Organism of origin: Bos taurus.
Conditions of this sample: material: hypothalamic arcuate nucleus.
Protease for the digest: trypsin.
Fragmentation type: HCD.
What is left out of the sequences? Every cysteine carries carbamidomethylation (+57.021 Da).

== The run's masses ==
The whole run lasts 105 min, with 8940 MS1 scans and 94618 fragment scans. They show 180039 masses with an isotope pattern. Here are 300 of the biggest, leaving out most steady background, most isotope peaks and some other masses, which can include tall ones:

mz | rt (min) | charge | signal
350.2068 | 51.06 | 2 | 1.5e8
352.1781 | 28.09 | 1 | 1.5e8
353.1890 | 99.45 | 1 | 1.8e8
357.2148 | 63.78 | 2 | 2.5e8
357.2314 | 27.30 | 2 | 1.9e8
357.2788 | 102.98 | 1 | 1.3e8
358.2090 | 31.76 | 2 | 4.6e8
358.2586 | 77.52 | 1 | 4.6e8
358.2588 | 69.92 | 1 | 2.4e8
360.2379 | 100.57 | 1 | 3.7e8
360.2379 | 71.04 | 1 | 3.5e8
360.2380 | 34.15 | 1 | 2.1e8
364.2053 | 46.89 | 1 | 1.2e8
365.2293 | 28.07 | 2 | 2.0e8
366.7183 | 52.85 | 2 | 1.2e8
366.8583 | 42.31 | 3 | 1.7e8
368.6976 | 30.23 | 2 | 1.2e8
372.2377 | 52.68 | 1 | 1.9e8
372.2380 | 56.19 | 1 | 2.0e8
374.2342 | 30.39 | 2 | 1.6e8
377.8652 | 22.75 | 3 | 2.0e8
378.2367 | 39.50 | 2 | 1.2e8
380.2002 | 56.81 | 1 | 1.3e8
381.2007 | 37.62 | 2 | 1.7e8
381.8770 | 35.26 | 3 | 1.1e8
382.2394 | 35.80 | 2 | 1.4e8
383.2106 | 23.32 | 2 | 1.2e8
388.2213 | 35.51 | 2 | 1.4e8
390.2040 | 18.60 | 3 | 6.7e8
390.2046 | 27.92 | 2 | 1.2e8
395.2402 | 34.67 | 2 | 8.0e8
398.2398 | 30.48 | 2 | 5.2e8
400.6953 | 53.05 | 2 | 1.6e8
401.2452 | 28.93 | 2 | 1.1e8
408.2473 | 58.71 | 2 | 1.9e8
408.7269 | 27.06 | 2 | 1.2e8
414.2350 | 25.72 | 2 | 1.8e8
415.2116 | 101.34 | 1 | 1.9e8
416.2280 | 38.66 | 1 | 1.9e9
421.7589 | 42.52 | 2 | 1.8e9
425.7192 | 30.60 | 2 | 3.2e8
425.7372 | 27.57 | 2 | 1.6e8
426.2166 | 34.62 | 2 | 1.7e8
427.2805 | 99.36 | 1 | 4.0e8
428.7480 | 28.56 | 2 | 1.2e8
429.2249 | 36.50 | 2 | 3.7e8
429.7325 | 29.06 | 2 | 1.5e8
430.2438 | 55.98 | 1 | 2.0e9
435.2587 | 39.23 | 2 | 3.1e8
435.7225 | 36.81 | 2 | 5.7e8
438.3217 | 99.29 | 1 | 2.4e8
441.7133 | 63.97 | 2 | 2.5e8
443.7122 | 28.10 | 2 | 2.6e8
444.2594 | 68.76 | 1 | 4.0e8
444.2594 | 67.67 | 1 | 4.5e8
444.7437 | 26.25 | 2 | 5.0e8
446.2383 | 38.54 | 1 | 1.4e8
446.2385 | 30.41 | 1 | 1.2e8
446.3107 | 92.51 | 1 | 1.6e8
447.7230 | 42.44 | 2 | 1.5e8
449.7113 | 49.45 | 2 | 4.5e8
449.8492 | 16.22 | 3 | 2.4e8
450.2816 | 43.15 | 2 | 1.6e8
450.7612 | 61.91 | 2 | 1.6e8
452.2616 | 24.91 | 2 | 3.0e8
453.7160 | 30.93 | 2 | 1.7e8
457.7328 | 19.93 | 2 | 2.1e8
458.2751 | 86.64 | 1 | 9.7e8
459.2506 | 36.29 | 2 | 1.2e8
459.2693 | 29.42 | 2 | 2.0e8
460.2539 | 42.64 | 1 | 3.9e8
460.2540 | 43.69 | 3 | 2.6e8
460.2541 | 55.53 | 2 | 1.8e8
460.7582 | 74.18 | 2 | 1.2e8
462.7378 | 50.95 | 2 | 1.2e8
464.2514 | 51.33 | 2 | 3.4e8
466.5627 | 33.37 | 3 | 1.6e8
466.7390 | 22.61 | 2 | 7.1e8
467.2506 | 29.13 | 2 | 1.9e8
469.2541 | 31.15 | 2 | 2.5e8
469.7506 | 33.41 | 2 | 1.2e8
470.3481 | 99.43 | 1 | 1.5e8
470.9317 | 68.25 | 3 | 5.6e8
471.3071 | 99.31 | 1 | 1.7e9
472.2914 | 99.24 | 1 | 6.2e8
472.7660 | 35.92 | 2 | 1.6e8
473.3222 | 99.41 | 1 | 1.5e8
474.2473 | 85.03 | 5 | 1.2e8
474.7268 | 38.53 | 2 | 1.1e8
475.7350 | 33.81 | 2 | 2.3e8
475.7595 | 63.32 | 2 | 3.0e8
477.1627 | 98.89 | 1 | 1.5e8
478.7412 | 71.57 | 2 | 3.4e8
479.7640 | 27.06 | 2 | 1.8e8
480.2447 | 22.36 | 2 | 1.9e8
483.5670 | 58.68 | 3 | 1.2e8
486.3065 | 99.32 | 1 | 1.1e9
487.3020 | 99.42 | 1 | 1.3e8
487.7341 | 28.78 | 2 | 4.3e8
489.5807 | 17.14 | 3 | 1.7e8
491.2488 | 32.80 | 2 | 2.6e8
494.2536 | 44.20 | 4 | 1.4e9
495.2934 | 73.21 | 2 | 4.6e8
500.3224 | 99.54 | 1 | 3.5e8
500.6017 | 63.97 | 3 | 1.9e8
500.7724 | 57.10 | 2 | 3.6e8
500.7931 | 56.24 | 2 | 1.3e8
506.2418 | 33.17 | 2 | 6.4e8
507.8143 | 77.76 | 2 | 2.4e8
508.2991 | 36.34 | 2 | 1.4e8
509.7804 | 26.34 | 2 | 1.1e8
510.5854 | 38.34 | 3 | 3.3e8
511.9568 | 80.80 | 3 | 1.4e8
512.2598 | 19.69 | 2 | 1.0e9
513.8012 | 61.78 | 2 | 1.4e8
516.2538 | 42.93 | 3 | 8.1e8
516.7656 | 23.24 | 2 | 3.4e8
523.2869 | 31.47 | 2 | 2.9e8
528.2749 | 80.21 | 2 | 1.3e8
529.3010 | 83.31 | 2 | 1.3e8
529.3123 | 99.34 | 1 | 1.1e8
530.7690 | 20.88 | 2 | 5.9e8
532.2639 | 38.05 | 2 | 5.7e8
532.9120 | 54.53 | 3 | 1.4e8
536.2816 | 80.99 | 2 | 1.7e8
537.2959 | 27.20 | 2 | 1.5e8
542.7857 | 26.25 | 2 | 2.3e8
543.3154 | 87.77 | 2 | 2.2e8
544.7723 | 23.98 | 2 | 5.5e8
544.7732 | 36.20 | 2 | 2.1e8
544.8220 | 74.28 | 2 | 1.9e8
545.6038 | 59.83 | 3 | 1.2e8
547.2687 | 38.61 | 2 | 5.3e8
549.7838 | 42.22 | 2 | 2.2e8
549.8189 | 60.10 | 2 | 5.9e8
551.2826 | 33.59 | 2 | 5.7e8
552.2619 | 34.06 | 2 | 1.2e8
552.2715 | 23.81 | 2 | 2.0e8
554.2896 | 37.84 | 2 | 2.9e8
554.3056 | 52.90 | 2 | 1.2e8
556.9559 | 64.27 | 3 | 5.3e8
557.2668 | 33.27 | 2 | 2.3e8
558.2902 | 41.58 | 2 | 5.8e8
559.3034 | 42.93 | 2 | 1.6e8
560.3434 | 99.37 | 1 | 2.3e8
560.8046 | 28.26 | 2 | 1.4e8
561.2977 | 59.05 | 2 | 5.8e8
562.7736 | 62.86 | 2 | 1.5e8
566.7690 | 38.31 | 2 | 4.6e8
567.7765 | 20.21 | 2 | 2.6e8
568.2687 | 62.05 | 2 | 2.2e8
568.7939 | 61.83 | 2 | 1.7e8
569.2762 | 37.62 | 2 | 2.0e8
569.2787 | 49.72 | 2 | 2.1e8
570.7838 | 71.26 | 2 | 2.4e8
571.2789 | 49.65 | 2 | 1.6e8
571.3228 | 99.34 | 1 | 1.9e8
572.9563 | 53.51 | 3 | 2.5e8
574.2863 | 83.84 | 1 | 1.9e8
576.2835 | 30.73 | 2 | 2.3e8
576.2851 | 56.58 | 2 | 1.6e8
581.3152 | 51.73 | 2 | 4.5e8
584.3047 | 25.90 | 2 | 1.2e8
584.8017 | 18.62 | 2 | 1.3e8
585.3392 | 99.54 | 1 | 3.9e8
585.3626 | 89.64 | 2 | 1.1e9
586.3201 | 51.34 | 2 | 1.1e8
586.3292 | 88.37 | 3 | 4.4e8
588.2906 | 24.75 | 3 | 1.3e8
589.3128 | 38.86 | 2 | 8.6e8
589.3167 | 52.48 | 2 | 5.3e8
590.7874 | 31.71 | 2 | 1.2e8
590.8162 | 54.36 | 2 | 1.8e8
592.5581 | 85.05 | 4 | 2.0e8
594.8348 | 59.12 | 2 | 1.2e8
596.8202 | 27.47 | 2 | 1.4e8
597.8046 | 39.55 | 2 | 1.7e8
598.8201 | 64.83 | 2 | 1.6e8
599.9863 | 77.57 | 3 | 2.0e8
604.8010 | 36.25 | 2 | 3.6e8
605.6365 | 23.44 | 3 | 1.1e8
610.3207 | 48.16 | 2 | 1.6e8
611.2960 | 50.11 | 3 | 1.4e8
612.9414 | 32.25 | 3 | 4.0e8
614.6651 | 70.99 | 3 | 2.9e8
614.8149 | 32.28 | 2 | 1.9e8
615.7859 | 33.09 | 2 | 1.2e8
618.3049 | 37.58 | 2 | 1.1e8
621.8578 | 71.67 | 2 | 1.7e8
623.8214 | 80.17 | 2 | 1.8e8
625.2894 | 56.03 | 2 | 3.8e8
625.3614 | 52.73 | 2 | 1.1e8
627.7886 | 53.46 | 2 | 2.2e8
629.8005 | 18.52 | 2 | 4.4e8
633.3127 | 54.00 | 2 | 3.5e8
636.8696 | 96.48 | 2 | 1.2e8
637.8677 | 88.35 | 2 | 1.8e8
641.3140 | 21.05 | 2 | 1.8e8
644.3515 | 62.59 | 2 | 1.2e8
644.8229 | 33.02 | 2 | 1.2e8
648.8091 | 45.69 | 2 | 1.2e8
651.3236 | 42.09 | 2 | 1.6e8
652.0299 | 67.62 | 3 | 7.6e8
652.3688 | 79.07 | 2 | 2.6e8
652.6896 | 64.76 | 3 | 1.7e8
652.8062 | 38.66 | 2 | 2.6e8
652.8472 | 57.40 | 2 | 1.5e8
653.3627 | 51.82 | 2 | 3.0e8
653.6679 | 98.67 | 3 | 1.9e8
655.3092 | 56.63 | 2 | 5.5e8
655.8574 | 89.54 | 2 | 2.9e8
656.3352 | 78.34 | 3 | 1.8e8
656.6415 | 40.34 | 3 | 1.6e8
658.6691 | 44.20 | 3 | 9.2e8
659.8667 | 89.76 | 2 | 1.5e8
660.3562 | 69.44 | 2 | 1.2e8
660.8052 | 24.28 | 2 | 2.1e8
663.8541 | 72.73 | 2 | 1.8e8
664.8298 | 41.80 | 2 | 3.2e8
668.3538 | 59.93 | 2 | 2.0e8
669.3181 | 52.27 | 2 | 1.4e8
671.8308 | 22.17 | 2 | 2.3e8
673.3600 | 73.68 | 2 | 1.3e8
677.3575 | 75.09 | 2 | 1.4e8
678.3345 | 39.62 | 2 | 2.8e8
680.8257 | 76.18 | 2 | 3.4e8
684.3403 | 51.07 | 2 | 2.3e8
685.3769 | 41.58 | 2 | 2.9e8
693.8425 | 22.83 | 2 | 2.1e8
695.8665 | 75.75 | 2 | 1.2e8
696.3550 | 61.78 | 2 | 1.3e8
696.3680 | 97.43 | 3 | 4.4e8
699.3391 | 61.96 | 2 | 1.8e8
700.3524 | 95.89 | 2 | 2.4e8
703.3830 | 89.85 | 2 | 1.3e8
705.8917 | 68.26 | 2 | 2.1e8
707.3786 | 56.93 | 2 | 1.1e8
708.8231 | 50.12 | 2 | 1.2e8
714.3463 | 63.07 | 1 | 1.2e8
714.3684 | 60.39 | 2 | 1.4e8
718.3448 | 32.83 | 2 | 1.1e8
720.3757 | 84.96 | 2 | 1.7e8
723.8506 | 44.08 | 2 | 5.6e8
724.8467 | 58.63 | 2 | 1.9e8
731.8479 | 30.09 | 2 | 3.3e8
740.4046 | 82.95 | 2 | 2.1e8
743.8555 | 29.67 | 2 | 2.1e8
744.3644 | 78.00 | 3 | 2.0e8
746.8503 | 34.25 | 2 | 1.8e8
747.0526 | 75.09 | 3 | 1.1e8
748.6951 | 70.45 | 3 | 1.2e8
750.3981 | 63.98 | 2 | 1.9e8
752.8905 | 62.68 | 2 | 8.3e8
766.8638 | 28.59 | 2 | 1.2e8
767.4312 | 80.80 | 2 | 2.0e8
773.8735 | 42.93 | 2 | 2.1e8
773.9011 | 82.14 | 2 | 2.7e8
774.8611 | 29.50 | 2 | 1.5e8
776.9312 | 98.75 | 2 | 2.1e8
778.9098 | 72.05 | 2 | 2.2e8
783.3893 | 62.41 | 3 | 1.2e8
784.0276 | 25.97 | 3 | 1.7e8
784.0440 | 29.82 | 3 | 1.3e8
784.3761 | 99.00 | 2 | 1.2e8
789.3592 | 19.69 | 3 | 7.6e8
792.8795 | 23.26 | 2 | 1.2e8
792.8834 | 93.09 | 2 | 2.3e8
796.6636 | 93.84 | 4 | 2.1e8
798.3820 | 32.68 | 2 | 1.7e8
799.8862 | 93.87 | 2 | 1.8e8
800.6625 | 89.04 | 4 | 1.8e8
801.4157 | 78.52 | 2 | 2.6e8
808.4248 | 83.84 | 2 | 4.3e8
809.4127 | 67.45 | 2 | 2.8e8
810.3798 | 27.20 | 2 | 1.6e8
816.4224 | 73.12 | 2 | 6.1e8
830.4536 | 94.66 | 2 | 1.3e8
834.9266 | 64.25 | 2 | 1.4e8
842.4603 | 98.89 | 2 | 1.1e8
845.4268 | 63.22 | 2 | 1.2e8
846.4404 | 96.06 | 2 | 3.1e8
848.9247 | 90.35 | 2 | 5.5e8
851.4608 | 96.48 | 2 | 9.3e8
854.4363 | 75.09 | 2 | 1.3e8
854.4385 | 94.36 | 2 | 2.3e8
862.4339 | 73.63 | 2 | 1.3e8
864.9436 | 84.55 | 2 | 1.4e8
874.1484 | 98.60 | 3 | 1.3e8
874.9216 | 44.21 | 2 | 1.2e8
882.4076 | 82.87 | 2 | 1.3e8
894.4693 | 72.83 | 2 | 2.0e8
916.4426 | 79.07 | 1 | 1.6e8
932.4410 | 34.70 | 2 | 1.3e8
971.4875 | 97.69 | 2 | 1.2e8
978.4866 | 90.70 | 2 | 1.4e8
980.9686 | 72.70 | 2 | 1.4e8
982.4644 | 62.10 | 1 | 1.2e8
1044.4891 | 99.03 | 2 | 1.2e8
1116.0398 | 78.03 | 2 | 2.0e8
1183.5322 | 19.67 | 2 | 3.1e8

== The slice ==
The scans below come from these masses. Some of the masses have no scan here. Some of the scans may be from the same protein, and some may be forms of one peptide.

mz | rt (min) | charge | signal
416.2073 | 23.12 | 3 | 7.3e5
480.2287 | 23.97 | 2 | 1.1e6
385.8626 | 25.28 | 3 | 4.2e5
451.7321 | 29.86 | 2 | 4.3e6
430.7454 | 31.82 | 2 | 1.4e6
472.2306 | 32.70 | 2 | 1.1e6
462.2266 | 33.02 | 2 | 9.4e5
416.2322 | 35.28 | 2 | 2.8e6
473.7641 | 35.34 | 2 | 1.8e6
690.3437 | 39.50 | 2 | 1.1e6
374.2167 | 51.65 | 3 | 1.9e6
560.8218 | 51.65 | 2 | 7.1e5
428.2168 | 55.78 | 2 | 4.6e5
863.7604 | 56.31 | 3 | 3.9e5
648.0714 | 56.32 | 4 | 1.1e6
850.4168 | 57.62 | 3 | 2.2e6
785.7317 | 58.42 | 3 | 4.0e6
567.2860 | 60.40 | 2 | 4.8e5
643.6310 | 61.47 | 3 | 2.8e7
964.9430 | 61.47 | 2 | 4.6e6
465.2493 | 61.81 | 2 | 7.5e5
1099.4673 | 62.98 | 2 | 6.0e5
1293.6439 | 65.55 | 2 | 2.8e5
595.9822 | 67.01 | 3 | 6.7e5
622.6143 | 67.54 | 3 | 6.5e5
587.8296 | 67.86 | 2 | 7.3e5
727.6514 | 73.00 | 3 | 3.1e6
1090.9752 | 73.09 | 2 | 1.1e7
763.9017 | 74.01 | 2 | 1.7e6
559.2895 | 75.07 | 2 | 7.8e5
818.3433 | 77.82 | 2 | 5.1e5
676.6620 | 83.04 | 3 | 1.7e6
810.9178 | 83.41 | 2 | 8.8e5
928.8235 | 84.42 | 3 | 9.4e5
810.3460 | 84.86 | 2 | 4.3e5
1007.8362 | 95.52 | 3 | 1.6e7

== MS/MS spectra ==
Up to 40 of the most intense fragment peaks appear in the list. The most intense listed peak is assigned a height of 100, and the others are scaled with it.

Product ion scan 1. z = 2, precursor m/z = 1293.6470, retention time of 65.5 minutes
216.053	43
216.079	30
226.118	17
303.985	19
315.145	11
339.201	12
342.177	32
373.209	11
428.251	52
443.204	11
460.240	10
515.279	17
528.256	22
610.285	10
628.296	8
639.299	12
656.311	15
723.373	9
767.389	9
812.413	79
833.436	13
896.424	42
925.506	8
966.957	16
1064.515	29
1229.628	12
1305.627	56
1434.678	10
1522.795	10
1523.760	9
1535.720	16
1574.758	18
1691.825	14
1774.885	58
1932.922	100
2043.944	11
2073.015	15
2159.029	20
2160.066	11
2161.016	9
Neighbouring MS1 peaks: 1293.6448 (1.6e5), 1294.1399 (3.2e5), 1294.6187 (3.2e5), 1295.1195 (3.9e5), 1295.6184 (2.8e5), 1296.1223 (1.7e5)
Annotated peaks: none
What it could be: no peptide assigned

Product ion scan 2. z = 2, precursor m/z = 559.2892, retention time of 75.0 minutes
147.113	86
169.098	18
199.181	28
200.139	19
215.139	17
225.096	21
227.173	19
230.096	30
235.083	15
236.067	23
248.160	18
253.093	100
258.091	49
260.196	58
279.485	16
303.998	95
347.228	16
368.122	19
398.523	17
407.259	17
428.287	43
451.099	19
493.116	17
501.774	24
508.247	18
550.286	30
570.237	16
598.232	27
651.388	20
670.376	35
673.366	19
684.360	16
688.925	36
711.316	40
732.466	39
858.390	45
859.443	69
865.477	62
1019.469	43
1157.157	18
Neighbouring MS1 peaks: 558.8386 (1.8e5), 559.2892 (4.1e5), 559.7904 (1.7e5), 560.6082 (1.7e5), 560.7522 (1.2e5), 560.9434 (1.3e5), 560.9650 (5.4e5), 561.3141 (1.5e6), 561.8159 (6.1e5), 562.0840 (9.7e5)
Annotated peaks: y1 (147.113) | y2 (260.196) | y3 (407.259) | y5 (651.388) | y7 (865.477) | y8++ (501.774) | b2 (253.093) | b3 (368.122) | b5 (598.232) | b6 (711.316) | b7 (858.390) | b2-H2O (235.083) | a2 (225.096) | a5 (570.237) | precursor-H2O++ (550.286)
What it could be:
* DHDVMLFLK	very strong

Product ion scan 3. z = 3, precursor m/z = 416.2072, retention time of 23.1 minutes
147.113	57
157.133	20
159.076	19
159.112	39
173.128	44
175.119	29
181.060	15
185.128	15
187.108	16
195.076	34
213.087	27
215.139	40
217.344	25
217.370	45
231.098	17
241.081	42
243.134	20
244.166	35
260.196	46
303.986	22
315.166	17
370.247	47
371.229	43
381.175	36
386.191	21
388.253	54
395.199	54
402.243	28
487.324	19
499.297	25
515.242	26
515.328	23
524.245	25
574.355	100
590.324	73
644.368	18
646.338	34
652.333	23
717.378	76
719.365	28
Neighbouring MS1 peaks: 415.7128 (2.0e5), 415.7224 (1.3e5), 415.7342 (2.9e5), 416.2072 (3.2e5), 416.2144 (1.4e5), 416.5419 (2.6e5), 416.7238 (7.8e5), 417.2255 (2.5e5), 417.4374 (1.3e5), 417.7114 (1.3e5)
Annotated peaks: y1 (147.113) | y2 (244.166) | y6 (652.333) | y7++ (395.199) | y7-H2O++ (386.191)
What it could be:
* ENTLHSYGTPK	strong

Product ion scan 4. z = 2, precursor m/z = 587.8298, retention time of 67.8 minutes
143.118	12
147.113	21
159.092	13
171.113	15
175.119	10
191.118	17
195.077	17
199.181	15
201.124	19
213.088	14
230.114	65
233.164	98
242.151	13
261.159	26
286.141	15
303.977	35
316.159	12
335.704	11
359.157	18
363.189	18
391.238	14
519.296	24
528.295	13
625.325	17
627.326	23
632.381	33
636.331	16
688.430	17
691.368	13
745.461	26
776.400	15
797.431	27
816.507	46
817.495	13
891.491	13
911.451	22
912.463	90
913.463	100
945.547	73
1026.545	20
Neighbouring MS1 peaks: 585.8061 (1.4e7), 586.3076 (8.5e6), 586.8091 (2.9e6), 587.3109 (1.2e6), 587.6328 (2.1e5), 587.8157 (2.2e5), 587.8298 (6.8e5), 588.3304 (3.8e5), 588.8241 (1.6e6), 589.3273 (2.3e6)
Annotated peaks: y1 (147.113) | y3 (391.238) | y4 (519.296) | y5 (632.381) | y6 (745.461) | y7 (816.507) | y8 (945.547) | b2 (230.114) | b3 (359.157) | y9-H2O++ (528.295) | b2-NH3 (213.088)
What it could be:
* TQEAIIQIMK	very strong

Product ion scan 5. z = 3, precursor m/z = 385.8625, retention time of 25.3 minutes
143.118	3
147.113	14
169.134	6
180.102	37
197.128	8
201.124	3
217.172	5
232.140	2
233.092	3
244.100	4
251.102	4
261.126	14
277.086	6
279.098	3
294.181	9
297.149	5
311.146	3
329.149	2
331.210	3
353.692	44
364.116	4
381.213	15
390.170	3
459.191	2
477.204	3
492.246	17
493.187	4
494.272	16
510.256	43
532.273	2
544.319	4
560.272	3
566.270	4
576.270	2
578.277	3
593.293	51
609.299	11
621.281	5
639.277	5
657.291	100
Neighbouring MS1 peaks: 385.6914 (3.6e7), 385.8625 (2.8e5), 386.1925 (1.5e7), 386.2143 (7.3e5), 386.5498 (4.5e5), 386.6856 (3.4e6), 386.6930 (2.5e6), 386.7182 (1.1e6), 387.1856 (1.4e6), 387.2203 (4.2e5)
Annotated peaks: none
What it could be: no confident match

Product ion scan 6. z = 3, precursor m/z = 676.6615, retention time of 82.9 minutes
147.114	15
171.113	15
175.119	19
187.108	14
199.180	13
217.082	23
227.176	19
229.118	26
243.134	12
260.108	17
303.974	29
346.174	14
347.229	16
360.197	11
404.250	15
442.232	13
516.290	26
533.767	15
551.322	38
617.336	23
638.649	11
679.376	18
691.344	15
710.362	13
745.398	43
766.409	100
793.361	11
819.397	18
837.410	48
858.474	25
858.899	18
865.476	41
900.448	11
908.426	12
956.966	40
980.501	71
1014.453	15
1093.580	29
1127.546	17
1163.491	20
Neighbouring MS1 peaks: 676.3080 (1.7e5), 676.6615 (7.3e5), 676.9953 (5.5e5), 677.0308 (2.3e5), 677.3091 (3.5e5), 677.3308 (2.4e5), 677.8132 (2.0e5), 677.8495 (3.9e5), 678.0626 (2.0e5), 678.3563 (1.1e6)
Annotated peaks: none
What it could be: no confident match

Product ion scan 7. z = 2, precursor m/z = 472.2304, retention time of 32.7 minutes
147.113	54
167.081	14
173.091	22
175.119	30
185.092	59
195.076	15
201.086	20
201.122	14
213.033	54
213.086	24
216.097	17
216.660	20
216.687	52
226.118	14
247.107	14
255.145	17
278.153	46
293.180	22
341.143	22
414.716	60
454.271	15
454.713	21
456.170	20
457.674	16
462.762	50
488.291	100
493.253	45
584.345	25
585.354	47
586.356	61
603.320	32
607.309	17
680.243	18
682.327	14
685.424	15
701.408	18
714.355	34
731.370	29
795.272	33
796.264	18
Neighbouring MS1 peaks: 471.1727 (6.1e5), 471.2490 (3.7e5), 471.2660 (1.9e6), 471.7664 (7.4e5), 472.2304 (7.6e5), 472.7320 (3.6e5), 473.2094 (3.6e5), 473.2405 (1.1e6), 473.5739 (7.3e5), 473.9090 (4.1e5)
Annotated peaks: y1 (147.113) | y2 (278.153) | y4 (488.291) | y5 (603.320) | y6 (731.370) | y7++ (414.716) | b2 (213.086) | b3 (341.143) | b4 (456.170) | y6-NH3 (714.355) | b2-H2O (195.076) | a2 (185.092) | int(PQ) (226.118)
What it could be:
* DPQDPIMK	very strong

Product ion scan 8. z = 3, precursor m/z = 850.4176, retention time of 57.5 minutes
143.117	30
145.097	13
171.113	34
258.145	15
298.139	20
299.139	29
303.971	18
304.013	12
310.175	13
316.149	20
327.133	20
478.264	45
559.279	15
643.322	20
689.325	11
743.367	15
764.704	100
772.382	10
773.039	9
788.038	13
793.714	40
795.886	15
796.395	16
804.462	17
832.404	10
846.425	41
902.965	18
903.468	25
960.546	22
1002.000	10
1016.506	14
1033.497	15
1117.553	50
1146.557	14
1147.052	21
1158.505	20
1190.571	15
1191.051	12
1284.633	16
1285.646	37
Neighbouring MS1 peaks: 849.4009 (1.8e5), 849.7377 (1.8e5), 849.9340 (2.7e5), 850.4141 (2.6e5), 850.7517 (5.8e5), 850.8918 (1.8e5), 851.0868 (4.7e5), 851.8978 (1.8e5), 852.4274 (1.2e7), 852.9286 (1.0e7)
Annotated peaks: y2 (310.175) | y4 (478.264) | y7 (804.462) | y9 (960.546) | y14++ (795.886) | y15++ (846.425) | y16++ (902.965) | y18++ (1033.497) | y20++ (1146.557) | y20+++ (764.704) | y21+++ (793.714) | b2 (171.113) | b3 (258.145) | a2 (143.117) | y16++ M+1 (903.468) | y20++ M+1 (1147.052)
What it could be:
* AVSPENM[+15.9949]ITYSENHGVVVQPAYK	strong

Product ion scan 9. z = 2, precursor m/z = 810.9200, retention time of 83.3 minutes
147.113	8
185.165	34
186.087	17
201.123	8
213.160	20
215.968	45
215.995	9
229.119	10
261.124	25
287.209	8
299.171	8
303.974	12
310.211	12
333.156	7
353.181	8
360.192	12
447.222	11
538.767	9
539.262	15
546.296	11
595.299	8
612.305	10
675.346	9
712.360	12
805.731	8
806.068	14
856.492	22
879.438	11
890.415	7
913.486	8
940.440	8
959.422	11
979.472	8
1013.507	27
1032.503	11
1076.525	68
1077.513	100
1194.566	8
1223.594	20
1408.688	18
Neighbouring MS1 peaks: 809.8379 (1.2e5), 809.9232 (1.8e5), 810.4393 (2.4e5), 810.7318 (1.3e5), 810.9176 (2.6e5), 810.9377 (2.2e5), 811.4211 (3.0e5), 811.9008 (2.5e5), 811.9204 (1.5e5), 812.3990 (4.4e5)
Annotated peaks: y1 (147.113) | y8 (979.472) | y9 (1076.525) | y9++ (538.767) | y10 (1223.594) | y10++ (612.305) | b2 (213.160) | a2 (185.165) | int(IGQ) (299.171) | int(GQF) (333.156)
What it could be:
* VIGQFPFQDAELEK	strong

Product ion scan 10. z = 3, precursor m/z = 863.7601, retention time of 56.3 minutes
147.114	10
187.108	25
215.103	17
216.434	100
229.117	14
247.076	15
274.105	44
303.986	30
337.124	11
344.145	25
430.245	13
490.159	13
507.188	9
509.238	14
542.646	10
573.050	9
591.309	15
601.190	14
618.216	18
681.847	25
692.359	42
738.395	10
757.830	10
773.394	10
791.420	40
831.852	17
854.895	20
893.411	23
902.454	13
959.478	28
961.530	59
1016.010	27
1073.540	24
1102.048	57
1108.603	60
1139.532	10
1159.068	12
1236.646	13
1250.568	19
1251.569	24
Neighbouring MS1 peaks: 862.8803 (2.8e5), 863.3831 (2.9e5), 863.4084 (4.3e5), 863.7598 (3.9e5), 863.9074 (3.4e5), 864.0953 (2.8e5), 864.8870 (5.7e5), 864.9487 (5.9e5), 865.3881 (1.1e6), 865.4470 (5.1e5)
Annotated peaks: y4 (430.245) | y12++ (681.847) | y13++ (738.395) | y16++ (902.454) | y17++ (959.478) | y19++ (1073.540) | y20++ (1102.048) | b3 (274.105) | b19++ (1016.010)
What it could be:
* TGDLGDINAEQLPGREHLNEPGTR	strong

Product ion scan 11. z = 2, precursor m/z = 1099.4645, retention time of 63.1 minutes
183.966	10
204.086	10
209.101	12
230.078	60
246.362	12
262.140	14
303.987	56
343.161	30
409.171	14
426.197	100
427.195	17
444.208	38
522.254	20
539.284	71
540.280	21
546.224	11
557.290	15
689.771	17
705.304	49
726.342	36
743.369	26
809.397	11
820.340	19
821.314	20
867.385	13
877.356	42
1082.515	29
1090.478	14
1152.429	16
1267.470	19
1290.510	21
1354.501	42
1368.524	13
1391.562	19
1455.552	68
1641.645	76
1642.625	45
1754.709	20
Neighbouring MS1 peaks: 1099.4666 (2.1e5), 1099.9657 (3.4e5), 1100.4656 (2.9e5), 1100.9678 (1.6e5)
Annotated peaks: y2 (262.140) | y6 (705.304) | y7 (820.340) | y8 (877.356) | y10 (1152.429) | y11 (1267.470) | y12 (1354.501) | y13 (1455.552) | y14 (1641.645) | y14++ (821.314) | y15 (1754.709) | b2 (230.078) | b3 (343.161) | b4 (444.208) | b5 (557.290) | b6 (743.369) | y12-CH4SO (1290.510) | b4-H2O (426.197) | b5-H2O (539.284) | b6-NH3 (726.342)
What it could be:
* DNLTLWTSDM[+15.9949]QGDGEEQN[+0.9840]K	strong

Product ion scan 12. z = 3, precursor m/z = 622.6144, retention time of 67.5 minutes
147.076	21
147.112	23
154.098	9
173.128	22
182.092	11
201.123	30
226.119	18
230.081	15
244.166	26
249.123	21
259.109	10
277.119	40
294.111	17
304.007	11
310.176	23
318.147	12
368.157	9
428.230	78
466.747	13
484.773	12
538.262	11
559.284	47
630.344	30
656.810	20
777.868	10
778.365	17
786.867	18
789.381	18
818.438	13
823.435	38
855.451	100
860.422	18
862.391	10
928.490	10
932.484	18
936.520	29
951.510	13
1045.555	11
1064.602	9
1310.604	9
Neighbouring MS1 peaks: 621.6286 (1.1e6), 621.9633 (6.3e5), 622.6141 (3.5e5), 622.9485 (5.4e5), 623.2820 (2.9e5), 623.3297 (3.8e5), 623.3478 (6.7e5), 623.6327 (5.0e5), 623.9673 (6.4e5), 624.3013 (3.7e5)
Annotated peaks: y1 (147.076) | y2 (294.111) | b3 (368.157) | b11++ (656.810) | b13++ (786.867) | b13-H2O++ (777.868) | b13-H2O++ M+1 (778.365)
What it could be:
* ETHGPLGDWRYPYM[+15.9949]Q	strong

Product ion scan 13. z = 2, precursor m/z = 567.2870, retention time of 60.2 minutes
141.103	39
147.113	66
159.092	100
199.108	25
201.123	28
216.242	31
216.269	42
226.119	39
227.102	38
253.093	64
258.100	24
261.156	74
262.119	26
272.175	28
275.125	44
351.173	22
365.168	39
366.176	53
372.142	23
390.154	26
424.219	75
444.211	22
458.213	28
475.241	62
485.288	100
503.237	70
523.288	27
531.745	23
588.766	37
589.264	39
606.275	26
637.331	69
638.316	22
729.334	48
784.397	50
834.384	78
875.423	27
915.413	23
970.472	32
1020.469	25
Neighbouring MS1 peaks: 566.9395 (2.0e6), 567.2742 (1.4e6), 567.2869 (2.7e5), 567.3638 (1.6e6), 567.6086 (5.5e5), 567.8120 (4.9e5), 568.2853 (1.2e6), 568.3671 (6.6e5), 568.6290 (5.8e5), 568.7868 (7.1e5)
Annotated peaks: y1 (147.113) | b2 (253.093)
What it could be:
* HDDYLVMLK	weak
* DHDVM[+15.9949]LFLK	very weak
Another sequence also explains some of the peaks.
Probably co-isolated: LDHHPEWFNVYNK, 3+, precursor 566.94. Ions: y2 (261.156) | b3 (366.176) | y3 (424.219) | b4 (503.237) | y4 (523.288) | y5 (637.331) | b6 (729.334) | y6 (784.397) | b7 (915.413) | y7 (970.472)

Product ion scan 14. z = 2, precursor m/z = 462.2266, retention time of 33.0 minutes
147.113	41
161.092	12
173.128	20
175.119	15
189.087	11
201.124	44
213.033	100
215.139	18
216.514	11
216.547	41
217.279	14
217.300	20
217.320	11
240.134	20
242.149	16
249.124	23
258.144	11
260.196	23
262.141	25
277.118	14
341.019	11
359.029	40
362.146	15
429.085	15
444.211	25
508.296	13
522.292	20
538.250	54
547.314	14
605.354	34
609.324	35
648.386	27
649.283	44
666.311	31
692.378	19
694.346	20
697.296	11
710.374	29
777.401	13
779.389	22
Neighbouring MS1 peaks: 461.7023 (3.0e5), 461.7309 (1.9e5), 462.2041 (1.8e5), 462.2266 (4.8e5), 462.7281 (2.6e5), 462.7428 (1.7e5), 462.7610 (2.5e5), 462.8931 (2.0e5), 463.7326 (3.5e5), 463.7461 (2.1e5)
Annotated peaks: y1 (147.113) | y2 (262.141) | y4 (538.250) | y5 (666.311) | y6 (779.389) | b3 (258.144) | y5-NH3 (649.283) | b3-H2O (240.134)
What it could be:
* GSLQFEDK	very strong

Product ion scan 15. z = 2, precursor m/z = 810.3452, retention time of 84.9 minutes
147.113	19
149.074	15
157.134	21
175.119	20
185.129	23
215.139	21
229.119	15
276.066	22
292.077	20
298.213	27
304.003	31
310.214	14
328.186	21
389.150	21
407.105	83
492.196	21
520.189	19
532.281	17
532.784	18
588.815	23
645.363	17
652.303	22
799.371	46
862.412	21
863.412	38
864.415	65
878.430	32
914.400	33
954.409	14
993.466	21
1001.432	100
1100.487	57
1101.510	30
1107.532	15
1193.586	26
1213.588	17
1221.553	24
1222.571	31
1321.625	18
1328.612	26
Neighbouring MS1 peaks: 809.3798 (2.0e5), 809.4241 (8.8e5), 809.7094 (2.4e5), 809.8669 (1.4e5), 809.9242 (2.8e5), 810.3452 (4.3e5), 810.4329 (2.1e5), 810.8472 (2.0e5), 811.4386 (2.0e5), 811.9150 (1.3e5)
Annotated peaks: y1 (175.119) | y6 (652.303) | y7 (799.371) | y8 (914.400) | y9 (1001.432) | y11 (1213.588) | y12 (1328.612) | b2 (292.077) | b3 (407.105) | b4 (520.189) | a4 (492.196) | int(DLV) (328.186) | int(CDL) (389.150)
What it could be:
* MCDLVSDFGGFSER	very strong

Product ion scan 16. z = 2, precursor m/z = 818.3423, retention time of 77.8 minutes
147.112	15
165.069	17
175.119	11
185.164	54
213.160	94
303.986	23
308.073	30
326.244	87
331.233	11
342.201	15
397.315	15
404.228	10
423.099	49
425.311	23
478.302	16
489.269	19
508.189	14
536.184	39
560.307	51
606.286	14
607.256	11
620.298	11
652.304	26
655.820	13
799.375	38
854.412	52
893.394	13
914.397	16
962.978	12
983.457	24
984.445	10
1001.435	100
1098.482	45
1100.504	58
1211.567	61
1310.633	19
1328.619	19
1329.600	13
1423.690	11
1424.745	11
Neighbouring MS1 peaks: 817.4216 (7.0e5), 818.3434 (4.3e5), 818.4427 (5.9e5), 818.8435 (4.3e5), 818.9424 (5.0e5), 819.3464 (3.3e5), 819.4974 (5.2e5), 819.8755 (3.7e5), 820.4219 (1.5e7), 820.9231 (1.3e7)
Against scan 15, the neutral mass is about 15.99 Da heavier. The peaks in common include that scan's y1, y6, y7, y8, y9 and y12. Shifted by that mass: scan 15's b2 to 308.073, b3 to 423.099, b4 to 536.184.
Annotated peaks: y1 (175.119) | y6 (652.304) | y7 (799.375) | y8 (914.397) | y9 (1001.435) | y10 (1100.504) | y12 (1328.619) | b2 (308.073) | b3 (423.099) | b4 (536.184) | a4 (508.189)
What it could be:
* M[+15.9949]CDLVSDFGGFSER	very strong
Probably co-isolated: VLLVIDEPHTDWAK, 2+, precursor 818.44. Ions: y1 (147.112) | b2 (213.160) | b3 (326.244) | y3 (404.228) | b4 (425.311) | y7 (854.412) | y8 (983.457) | y9 (1098.482) | y10 (1211.567) | y11 (1310.633)

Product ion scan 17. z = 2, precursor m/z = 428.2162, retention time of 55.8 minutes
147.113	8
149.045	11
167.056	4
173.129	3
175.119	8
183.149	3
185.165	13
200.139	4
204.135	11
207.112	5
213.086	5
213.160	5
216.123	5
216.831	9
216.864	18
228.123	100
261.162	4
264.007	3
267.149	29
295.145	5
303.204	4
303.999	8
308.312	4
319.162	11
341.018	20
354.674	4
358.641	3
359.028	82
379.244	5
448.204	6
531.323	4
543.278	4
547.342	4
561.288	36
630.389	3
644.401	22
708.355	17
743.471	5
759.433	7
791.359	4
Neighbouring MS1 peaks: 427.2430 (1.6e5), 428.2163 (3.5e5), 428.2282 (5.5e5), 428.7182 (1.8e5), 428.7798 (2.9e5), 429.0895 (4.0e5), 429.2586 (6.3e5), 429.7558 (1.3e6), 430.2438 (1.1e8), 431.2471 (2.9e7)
Annotated peaks: y1 (147.113) | y2 (204.135) | y3 (319.162) | y4 (448.204) | y5 (561.288) | y6 (708.355) | b2 (295.145) | y5-H2O (543.278) | a2 (267.149)
What it could be:
* FFLEDGK	very strong

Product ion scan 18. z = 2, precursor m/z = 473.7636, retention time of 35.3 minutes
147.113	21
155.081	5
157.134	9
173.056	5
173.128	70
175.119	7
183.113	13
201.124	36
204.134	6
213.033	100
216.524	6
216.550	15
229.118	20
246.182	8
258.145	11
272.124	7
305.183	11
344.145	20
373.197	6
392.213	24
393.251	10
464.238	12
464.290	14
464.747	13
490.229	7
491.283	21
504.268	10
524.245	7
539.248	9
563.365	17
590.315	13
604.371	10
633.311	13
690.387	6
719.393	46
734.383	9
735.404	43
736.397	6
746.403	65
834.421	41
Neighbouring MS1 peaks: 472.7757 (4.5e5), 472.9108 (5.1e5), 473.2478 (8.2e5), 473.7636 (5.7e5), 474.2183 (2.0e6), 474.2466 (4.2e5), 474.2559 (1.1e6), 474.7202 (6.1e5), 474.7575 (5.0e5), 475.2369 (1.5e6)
Annotated peaks: y1 (147.113) | y5 (590.315) | y7 (746.403) | b2 (201.124) | b3 (258.145) | b2-H2O (183.113) | a2 (173.128) | int(GVD) (272.124)
What it could be:
* SLGVDSQIK	weak
Probably co-isolated: LDDLVSTGK, 2+, precursor 474.26. Ions: y2 (204.134) | b2 (229.118) | y3 (305.183) | b3 (344.145) | y4 (392.213) | y5 (491.283) | y6 (604.371) | y7 (719.393) | y8 (834.421)

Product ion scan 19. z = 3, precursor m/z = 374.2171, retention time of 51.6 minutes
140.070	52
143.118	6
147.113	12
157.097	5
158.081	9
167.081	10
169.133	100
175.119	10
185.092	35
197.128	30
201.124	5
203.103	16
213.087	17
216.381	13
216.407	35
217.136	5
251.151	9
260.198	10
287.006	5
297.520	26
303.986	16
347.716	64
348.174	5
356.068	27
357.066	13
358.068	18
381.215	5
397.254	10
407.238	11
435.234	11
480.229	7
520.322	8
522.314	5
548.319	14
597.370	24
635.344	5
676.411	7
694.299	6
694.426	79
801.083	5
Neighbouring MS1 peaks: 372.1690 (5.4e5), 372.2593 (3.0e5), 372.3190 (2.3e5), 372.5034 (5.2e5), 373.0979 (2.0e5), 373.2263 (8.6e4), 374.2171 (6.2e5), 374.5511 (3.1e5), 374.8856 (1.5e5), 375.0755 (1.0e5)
Annotated peaks: y1 (147.113) | y2 (260.198) | y3 (397.254) | y5 (597.370) | y6 (694.426) | y6++ (347.716) | y8+++ (297.520) | y6-H2O (676.411) | b2-H2O (213.087) | a2 (203.103) | int(PVPS) (381.215) | int(PSLH) (435.234) | int(PSLHL) (548.319)
What it could be:
* ETPVPSLHLK	very strong

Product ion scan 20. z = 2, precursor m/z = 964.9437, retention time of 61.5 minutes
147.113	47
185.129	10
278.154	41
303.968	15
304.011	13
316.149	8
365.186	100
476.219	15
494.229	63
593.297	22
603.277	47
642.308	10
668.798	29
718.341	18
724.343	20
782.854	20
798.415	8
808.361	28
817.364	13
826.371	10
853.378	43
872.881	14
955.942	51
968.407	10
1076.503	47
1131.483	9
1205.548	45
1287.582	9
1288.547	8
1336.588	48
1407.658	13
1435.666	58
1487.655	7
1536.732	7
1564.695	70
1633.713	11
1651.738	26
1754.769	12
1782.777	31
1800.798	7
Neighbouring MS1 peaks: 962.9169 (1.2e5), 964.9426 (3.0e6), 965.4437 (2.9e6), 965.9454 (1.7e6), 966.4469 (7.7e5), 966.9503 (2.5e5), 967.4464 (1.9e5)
Annotated peaks: y1 (147.113) | y2 (278.154) | y3 (365.186) | y4 (494.229) | y5 (593.297) | y6 (724.343) | y7 (853.378) | y8 (968.407) | y9 (1131.483) | y10 (1287.582) | y12 (1487.655) | y13++ (808.361) | y14++ (872.881) | b2 (185.129) | b6 (642.308) | b7 (798.415) | b9 (1076.503) | b10 (1205.548) | b10++ (603.277) | b11 (1336.588) | b11++ (668.798) | b12 (1435.666) | b12++ (718.341) | b13 (1564.695) | b13++ (782.854) | b14 (1651.738) | b14++ (826.371) | b15 (1782.777) | y4-H2O (476.219) | b14-H2O (1633.713) | b14-H2O++ (817.364) | a12 (1407.658) | a15 (1754.769) | precursor-H2O++ (955.942) | int(VES) (316.149)
What it could be:
* LAEQAERYDEMVESMK	very strong

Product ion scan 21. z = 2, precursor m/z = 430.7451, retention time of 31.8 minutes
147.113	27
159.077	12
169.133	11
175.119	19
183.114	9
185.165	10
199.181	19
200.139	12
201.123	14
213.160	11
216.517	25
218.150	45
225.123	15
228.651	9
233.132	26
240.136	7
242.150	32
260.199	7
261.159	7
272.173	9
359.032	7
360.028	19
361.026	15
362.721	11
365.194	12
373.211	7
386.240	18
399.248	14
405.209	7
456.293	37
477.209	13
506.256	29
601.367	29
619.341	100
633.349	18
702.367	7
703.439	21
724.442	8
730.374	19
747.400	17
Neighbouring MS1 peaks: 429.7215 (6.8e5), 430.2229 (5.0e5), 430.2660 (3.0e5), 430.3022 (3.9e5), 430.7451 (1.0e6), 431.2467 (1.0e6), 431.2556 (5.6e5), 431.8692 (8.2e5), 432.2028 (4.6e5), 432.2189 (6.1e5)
Annotated peaks: y1 (175.119) | y3 (405.209) | y4 (506.256) | y5 (619.341) | y6 (747.400) | b2 (242.150) | y6-NH3 (730.374) | y6-H2O++ (365.194) | b2-NH3 (225.123)
What it could be:
* LQLTTER	very strong

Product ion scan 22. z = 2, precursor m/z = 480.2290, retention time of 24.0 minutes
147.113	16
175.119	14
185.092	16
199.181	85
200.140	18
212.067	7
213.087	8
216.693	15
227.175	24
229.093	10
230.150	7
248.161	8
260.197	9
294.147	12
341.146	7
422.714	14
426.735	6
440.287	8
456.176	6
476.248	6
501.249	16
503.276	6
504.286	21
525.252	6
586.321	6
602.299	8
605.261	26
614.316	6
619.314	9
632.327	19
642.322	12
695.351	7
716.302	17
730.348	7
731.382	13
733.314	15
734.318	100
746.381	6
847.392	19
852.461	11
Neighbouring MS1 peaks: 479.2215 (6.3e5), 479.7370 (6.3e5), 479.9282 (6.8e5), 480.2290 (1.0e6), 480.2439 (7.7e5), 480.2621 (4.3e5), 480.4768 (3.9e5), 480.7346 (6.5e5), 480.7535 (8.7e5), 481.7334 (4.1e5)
Against scan 7, the neutral mass is about 16.00 Da heavier. Recurring here: scan 7's b2, b3, b4 and y1. Shifted by that mass, divided by the ion's charge: that scan's y2 to 294.147, y4 to 504.286, y5 to 619.314, y7++ to 422.714.
Annotated peaks: y1 (147.113) | y2 (294.147) | y4 (504.286) | y5 (619.314) | y7++ (422.714) | b2 (213.087) | b3 (341.146) | b4 (456.176) | y2-CH4SO (230.150) | y4-CH4SO (440.287) | y6-NH3 (730.348) | a2 (185.092)
What it could be:
* DPQDPIM[+15.9949]K	very strong

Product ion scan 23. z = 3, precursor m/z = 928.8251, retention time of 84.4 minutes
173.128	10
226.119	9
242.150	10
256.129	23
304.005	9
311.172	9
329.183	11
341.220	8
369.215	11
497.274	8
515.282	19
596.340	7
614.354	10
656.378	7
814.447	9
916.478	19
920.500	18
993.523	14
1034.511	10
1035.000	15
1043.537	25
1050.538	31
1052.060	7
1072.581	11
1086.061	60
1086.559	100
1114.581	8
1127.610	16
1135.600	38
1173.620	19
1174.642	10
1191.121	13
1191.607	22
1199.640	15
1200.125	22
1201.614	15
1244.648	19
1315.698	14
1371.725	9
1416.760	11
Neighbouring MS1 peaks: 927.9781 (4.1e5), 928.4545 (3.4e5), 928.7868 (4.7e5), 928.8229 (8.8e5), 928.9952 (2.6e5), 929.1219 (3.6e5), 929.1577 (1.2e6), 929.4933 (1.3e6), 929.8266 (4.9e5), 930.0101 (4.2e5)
Annotated peaks: y9 (1043.537) | y18++ (993.523) | y19++ (1050.538) | y20++ (1086.061) | y21++ (1135.600) | y22++ (1199.640) | b5 (515.282) | b6 (614.354) | y17-NH3++ (920.500) | y22-NH3++ (1191.121) | b3-H2O (256.129) | b4-H2O (369.215) | b5-H2O (497.274) | b6-H2O (596.340) | int(LQ) (242.150) | int(SLQ-H2O) (311.172) | int(SLQ) (329.183) | int(LQV) (341.220) | y20++ M+1 (1086.559)
What it could be:
* VSSLQVANEPVLAFTQGSPERDALQK	weak

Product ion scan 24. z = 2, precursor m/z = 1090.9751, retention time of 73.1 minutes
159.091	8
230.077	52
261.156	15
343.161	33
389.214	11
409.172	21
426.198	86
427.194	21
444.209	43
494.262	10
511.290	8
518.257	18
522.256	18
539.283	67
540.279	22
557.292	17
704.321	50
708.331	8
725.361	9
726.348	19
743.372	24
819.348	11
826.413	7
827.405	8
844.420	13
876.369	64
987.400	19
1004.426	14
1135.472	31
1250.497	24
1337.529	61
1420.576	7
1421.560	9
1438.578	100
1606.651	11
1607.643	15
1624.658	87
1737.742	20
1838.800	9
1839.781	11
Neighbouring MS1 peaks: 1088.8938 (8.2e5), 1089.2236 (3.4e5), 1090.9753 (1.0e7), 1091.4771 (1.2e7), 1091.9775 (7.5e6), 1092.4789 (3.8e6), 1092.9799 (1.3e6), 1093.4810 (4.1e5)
Relative to scan 11, this peptide measures about 16.98 Da lighter. Shared peaks include that scan's b2, b3, b4, b5 and b6. Moved by the same mass: scan 11's y10 to 1135.472, y11 to 1250.497, y12 to 1337.529, y13 to 1438.578, y14 to 1624.658.
Annotated peaks: y2 (261.156) | y3 (389.214) | y4 (518.257) | y6 (704.321) | y7 (819.348) | y8 (876.369) | y9 (1004.426) | y10 (1135.472) | y11 (1250.497) | y12 (1337.529) | y13 (1438.578) | y14 (1624.658) | y15 (1737.742) | y16 (1838.800) | b2 (230.077) | b3 (343.161) | b4 (444.209) | b5 (557.292) | b6 (743.372) | b7 (844.420) | y9-NH3 (987.400) | y13-H2O (1420.576) | y13-NH3 (1421.560) | y14-H2O (1606.651) | b4-H2O (426.198) | b5-H2O (539.283) | b6-H2O (725.361) | b6-NH3 (726.348) | b7-H2O (826.413) | Imm-W (159.091) | y14-H2O M+1 (1607.643)
What it could be:
* DNLTLWTSDMQGDGEEQNK	very strong

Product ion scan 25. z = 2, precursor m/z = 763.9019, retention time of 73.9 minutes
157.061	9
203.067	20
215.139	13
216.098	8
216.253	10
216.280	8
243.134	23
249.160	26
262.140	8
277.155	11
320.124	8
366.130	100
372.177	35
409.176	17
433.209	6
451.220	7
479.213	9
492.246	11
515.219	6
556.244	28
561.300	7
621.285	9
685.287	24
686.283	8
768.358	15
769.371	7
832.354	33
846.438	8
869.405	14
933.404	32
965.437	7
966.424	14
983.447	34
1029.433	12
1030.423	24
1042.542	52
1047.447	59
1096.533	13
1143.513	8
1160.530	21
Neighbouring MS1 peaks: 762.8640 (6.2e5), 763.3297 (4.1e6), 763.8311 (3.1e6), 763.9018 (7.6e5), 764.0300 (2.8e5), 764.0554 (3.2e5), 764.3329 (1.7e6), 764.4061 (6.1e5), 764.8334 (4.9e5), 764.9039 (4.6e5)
Annotated peaks: y2 (262.140) | y9 (1042.542) | b2 (243.134) | b3 (372.177) | a2 (215.139)
What it could be:
* IEEIPLDQVDIDK	strong

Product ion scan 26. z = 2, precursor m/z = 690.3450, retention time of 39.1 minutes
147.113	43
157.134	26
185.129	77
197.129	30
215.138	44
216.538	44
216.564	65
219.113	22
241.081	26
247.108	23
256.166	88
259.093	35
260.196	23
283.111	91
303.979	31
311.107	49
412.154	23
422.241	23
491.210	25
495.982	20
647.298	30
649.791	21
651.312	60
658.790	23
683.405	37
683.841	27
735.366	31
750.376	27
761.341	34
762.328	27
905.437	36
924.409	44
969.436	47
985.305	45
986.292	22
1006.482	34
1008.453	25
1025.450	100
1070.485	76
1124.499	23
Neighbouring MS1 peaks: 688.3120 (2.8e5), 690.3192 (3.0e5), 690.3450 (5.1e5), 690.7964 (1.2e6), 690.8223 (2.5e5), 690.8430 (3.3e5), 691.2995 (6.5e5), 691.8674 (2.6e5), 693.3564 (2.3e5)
Annotated peaks: y1 (147.113) | y4 (491.210) | y6 (647.298) | y7 (761.341) | y8 (924.409) | y9 (1025.450) | b2 (185.129) | b3 (256.166) | a2 (157.134)
What it could be:
* LAAVTYNGVDNN[+0.9840]K	strong
* LAAVTYNGVDN[+0.9840]NK	very weak
Same sequence; the site is what is uncertain.

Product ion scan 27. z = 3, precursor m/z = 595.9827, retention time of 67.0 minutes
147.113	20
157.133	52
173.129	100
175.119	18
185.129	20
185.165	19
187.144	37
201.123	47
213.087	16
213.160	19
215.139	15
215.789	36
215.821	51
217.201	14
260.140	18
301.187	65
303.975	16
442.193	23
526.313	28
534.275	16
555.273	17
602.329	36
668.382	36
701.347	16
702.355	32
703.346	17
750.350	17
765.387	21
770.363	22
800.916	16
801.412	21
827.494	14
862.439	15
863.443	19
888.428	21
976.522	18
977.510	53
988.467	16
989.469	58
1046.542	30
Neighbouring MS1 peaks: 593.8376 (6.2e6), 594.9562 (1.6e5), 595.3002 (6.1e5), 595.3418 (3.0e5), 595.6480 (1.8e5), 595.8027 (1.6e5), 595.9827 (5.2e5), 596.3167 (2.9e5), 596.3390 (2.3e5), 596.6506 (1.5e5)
Annotated peaks: y1 (175.119) | y4 (526.313) | y6 (668.382) | y9 (1046.542) | y14++ (800.916) | y14+++ (534.275) | b2 (185.129) | a2 (157.133) | y14++ M+1 (801.412)
What it could be:
* ALPDTQITNYAATLHR via the M+1 peak	moderate

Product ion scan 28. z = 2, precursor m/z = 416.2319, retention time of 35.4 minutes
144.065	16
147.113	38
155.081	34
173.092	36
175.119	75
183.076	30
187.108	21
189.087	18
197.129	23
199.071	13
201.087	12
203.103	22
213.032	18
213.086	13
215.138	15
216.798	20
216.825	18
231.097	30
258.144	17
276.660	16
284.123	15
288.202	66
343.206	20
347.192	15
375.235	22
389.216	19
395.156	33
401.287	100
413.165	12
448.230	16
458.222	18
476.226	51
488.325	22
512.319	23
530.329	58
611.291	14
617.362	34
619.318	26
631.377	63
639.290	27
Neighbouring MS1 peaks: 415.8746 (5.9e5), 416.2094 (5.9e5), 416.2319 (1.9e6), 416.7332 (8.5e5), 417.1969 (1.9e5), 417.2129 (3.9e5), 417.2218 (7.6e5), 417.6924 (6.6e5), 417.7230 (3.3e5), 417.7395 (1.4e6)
Annotated peaks: y1 (175.119) | y2 (288.202) | y3 (401.287) | y4 (530.329) | y5 (631.377) | b2 (201.087) | y4-H2O (512.319) | b2-H2O (183.076) | b3-H2O (284.123) | b4-H2O (413.165) | a2 (173.092) | int(TE-CO) (203.103) | int(TE-H2O) (213.086) | int(TE) (231.097)
What it could be:
* EATELLR	very strong

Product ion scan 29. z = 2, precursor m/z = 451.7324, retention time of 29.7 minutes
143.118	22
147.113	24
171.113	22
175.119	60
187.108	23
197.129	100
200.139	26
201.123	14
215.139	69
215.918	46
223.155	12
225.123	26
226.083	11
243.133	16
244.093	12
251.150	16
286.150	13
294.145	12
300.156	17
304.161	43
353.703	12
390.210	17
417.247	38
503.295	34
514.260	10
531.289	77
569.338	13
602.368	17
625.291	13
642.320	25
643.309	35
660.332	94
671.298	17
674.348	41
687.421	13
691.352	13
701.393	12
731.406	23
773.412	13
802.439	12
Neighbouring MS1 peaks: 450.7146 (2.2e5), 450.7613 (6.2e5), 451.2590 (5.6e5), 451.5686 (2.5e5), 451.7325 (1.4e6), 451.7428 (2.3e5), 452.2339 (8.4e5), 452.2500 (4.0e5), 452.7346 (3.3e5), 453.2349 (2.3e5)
Annotated peaks: y1 (175.119) | y2 (304.161) | y3 (417.247) | y4 (531.289) | y5 (660.332) | y6 (773.412) | b2 (243.133) | y2-H2O (286.150) | y4-NH3 (514.260) | y5-H2O (642.320) | y5-NH3 (643.309) | b2-H2O (225.123) | a2 (215.139) | int(EN-H2O) (226.083) | int(EN) (244.093)
What it could be:
* ELENLER	very strong

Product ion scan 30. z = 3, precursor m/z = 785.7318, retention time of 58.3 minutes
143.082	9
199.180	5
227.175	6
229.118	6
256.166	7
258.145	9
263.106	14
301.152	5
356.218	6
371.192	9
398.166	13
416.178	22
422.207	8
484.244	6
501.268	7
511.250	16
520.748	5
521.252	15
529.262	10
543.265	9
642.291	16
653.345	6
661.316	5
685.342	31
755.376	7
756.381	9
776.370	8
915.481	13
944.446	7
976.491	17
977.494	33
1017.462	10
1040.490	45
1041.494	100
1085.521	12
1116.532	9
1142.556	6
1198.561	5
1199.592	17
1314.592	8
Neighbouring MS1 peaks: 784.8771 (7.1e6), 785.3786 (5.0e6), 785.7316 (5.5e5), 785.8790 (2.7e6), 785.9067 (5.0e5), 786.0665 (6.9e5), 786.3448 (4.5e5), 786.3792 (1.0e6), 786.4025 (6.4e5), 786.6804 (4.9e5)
Annotated peaks: y6 (661.316) | y10 (1085.521) | y10++ (543.265) | b3 (258.145)
What it could be:
* LGSTAPQILNTSSPAQQAENEAK	weak
Probably co-isolated: AALDGTPGMIGYGM[+15.9949]AK, 2+, precursor 784.88. Ions: b2 (143.082) | b3 (256.166) | b4 (371.192) | y4 (422.207) | b6 (529.262) | y6 (642.291) | y7 (755.376) | y10 (1040.490) | y12 (1198.561)

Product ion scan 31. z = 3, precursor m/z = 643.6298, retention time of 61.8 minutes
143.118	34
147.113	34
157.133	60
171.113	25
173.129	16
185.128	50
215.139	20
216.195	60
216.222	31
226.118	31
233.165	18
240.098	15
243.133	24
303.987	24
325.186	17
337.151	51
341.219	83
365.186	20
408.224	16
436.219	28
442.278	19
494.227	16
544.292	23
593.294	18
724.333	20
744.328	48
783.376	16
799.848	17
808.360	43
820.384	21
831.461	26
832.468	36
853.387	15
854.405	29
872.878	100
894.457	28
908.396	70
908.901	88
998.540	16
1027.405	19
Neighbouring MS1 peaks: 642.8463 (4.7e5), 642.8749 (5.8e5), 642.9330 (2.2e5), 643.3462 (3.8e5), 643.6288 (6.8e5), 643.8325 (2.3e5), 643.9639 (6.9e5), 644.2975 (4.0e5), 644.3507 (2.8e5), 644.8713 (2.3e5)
The same neutral mass as scan 20, at another charge and at about the same time. Shared peaks include that scan's b2, y1, y3, y4, y5, y6, y13++ and y14++.
Annotated peaks: y1 (147.113) | y3 (365.186) | y4 (494.227) | y5 (593.294) | y6 (724.333) | y12++ (744.328) | y13++ (808.360) | y14++ (872.878) | y15++ (908.396) | b2 (185.128) | y13-NH3++ (799.848) | a2 (157.133) | y15++ M+1 (908.901)
What it could be:
* LAEQAERYDEMVESMK	very strong

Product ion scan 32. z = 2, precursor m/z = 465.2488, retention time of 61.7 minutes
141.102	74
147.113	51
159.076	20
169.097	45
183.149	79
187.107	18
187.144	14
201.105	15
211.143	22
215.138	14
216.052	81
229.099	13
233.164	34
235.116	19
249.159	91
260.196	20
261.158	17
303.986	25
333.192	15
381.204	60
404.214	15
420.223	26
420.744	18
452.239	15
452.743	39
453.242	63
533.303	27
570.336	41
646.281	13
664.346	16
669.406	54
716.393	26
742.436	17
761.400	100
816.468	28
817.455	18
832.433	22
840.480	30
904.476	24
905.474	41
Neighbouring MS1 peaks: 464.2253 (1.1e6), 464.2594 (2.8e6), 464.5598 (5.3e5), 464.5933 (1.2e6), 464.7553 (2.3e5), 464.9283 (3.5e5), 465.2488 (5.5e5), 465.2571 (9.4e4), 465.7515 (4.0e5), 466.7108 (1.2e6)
Annotated peaks: y1 (147.113) | y2 (333.192) | y3 (420.223) | y4 (533.303) | y5 (664.346) | y6 (761.400) | y6++ (381.204) | y7 (832.433) | b2 (169.097) | a2 (141.102)
What it could be:
* PAPMISWK	very strong

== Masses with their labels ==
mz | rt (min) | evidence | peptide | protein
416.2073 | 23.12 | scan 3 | ENTLHSYGTPK | TRIOBP
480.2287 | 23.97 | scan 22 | DPQDPIM[+15.9949]K | ALDH4A1
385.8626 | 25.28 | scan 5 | not assigned | -
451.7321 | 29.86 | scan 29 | ELENLER | DKK3
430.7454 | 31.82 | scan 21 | LQLTTER | CUL5
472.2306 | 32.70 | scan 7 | DPQDPIMK | ALDH4A1
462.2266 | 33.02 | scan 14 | GSLQFEDK | CUL5
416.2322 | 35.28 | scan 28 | EATELLR | ALDH4A1
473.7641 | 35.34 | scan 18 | SLGVDSQIK (uncertain) | PLAA, if the peptide is right
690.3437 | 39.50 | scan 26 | LAAVTYNGVDNN[+0.9840]K (site uncertain) | SEPTIN7
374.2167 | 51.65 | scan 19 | ETPVPSLHLK | ADISSP
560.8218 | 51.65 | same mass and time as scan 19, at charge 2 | ETPVPSLHLK | ADISSP
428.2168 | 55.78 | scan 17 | FFLEDGK | WDR17
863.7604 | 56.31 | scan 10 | TGDLGDINAEQLPGREHLNEPGTR | PLAA
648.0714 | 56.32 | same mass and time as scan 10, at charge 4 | TGDLGDINAEQLPGREHLNEPGTR | PLAA
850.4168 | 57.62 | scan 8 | AVSPENM[+15.9949]ITYSENHGVVVQPAYK | CD200
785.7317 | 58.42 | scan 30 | LGSTAPQILNTSSPAQQAENEAK (uncertain) | NSFL1C, if the peptide is right
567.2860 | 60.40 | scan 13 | HDDYLVMLK (only a guess) | RTRAF, if the peptide is right
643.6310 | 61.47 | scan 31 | LAEQAERYDEMVESMK | YWHAE
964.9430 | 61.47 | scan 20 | LAEQAERYDEMVESMK | YWHAE
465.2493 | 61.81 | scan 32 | PAPMISWK | CD200
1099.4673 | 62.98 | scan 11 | DNLTLWTSDM[+15.9949]QGDGEEQN[+0.9840]K | YWHAE
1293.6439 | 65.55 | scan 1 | not assigned | -
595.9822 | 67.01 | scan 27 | ALPDTQITNYAATLHR via the M+1 peak (uncertain) | HYCC2, if the peptide is right
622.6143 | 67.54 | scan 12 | ETHGPLGDWRYPYM[+15.9949]Q | ALDH4A1
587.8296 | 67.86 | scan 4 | TQEAIIQIMK | CUL5
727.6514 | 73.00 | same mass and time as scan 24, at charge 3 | DNLTLWTSDMQGDGEEQNK | YWHAE
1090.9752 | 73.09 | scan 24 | DNLTLWTSDMQGDGEEQNK | YWHAE
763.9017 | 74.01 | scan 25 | IEEIPLDQVDIDK | USP7
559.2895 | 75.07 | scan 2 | DHDVMLFLK | USP7
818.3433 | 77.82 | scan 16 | M[+15.9949]CDLVSDFGGFSER | ADSS2
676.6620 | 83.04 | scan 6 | not assigned | -
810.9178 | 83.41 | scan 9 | VIGQFPFQDAELEK | EXOC6B
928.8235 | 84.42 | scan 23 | VSSLQVANEPVLAFTQGSPERDALQK (uncertain) | ALDH4A1, if the peptide is right
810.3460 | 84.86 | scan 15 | MCDLVSDFGGFSER | ADSS2
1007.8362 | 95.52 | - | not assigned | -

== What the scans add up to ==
- Scans 2 and 25: 2 peptides of Ubiquitin carboxyl-terminal hydrolase 7 (USP7, A0AAA9RSD8). These scans cover residues 730-738 and 1020-1032 of its 1150 residues.
- Scans 4, 14 and 21: 3 peptides of Cullin-5 (CUL5, A0A3Q1MXH0). These scans cover residues 27-34, 708-714 and 731-740 of its 796 residues.
- Scans 7, 12, 22 and 28: 3 peptides of Delta-1-pyrroline-5-carboxylate dehydrogenase, mitochondrial (ALDH4A1, A7YWE4). These scans cover residues 438-445, 492-498 and 549-563 of its 563 residues. Scan 23 may belong here too.
- Scans 8 and 32: 2 peptides of CD200 molecule (CD200, F6RWN3). These scans cover residues 67-89 and 164-171 of its 323 residues.
- Scans 11, 20, 24 and 31: 2 peptides of 14-3-3 protein epsilon (YWHAE, P62261). These scans cover residues 13-28 and 226-244 of its 255 residues.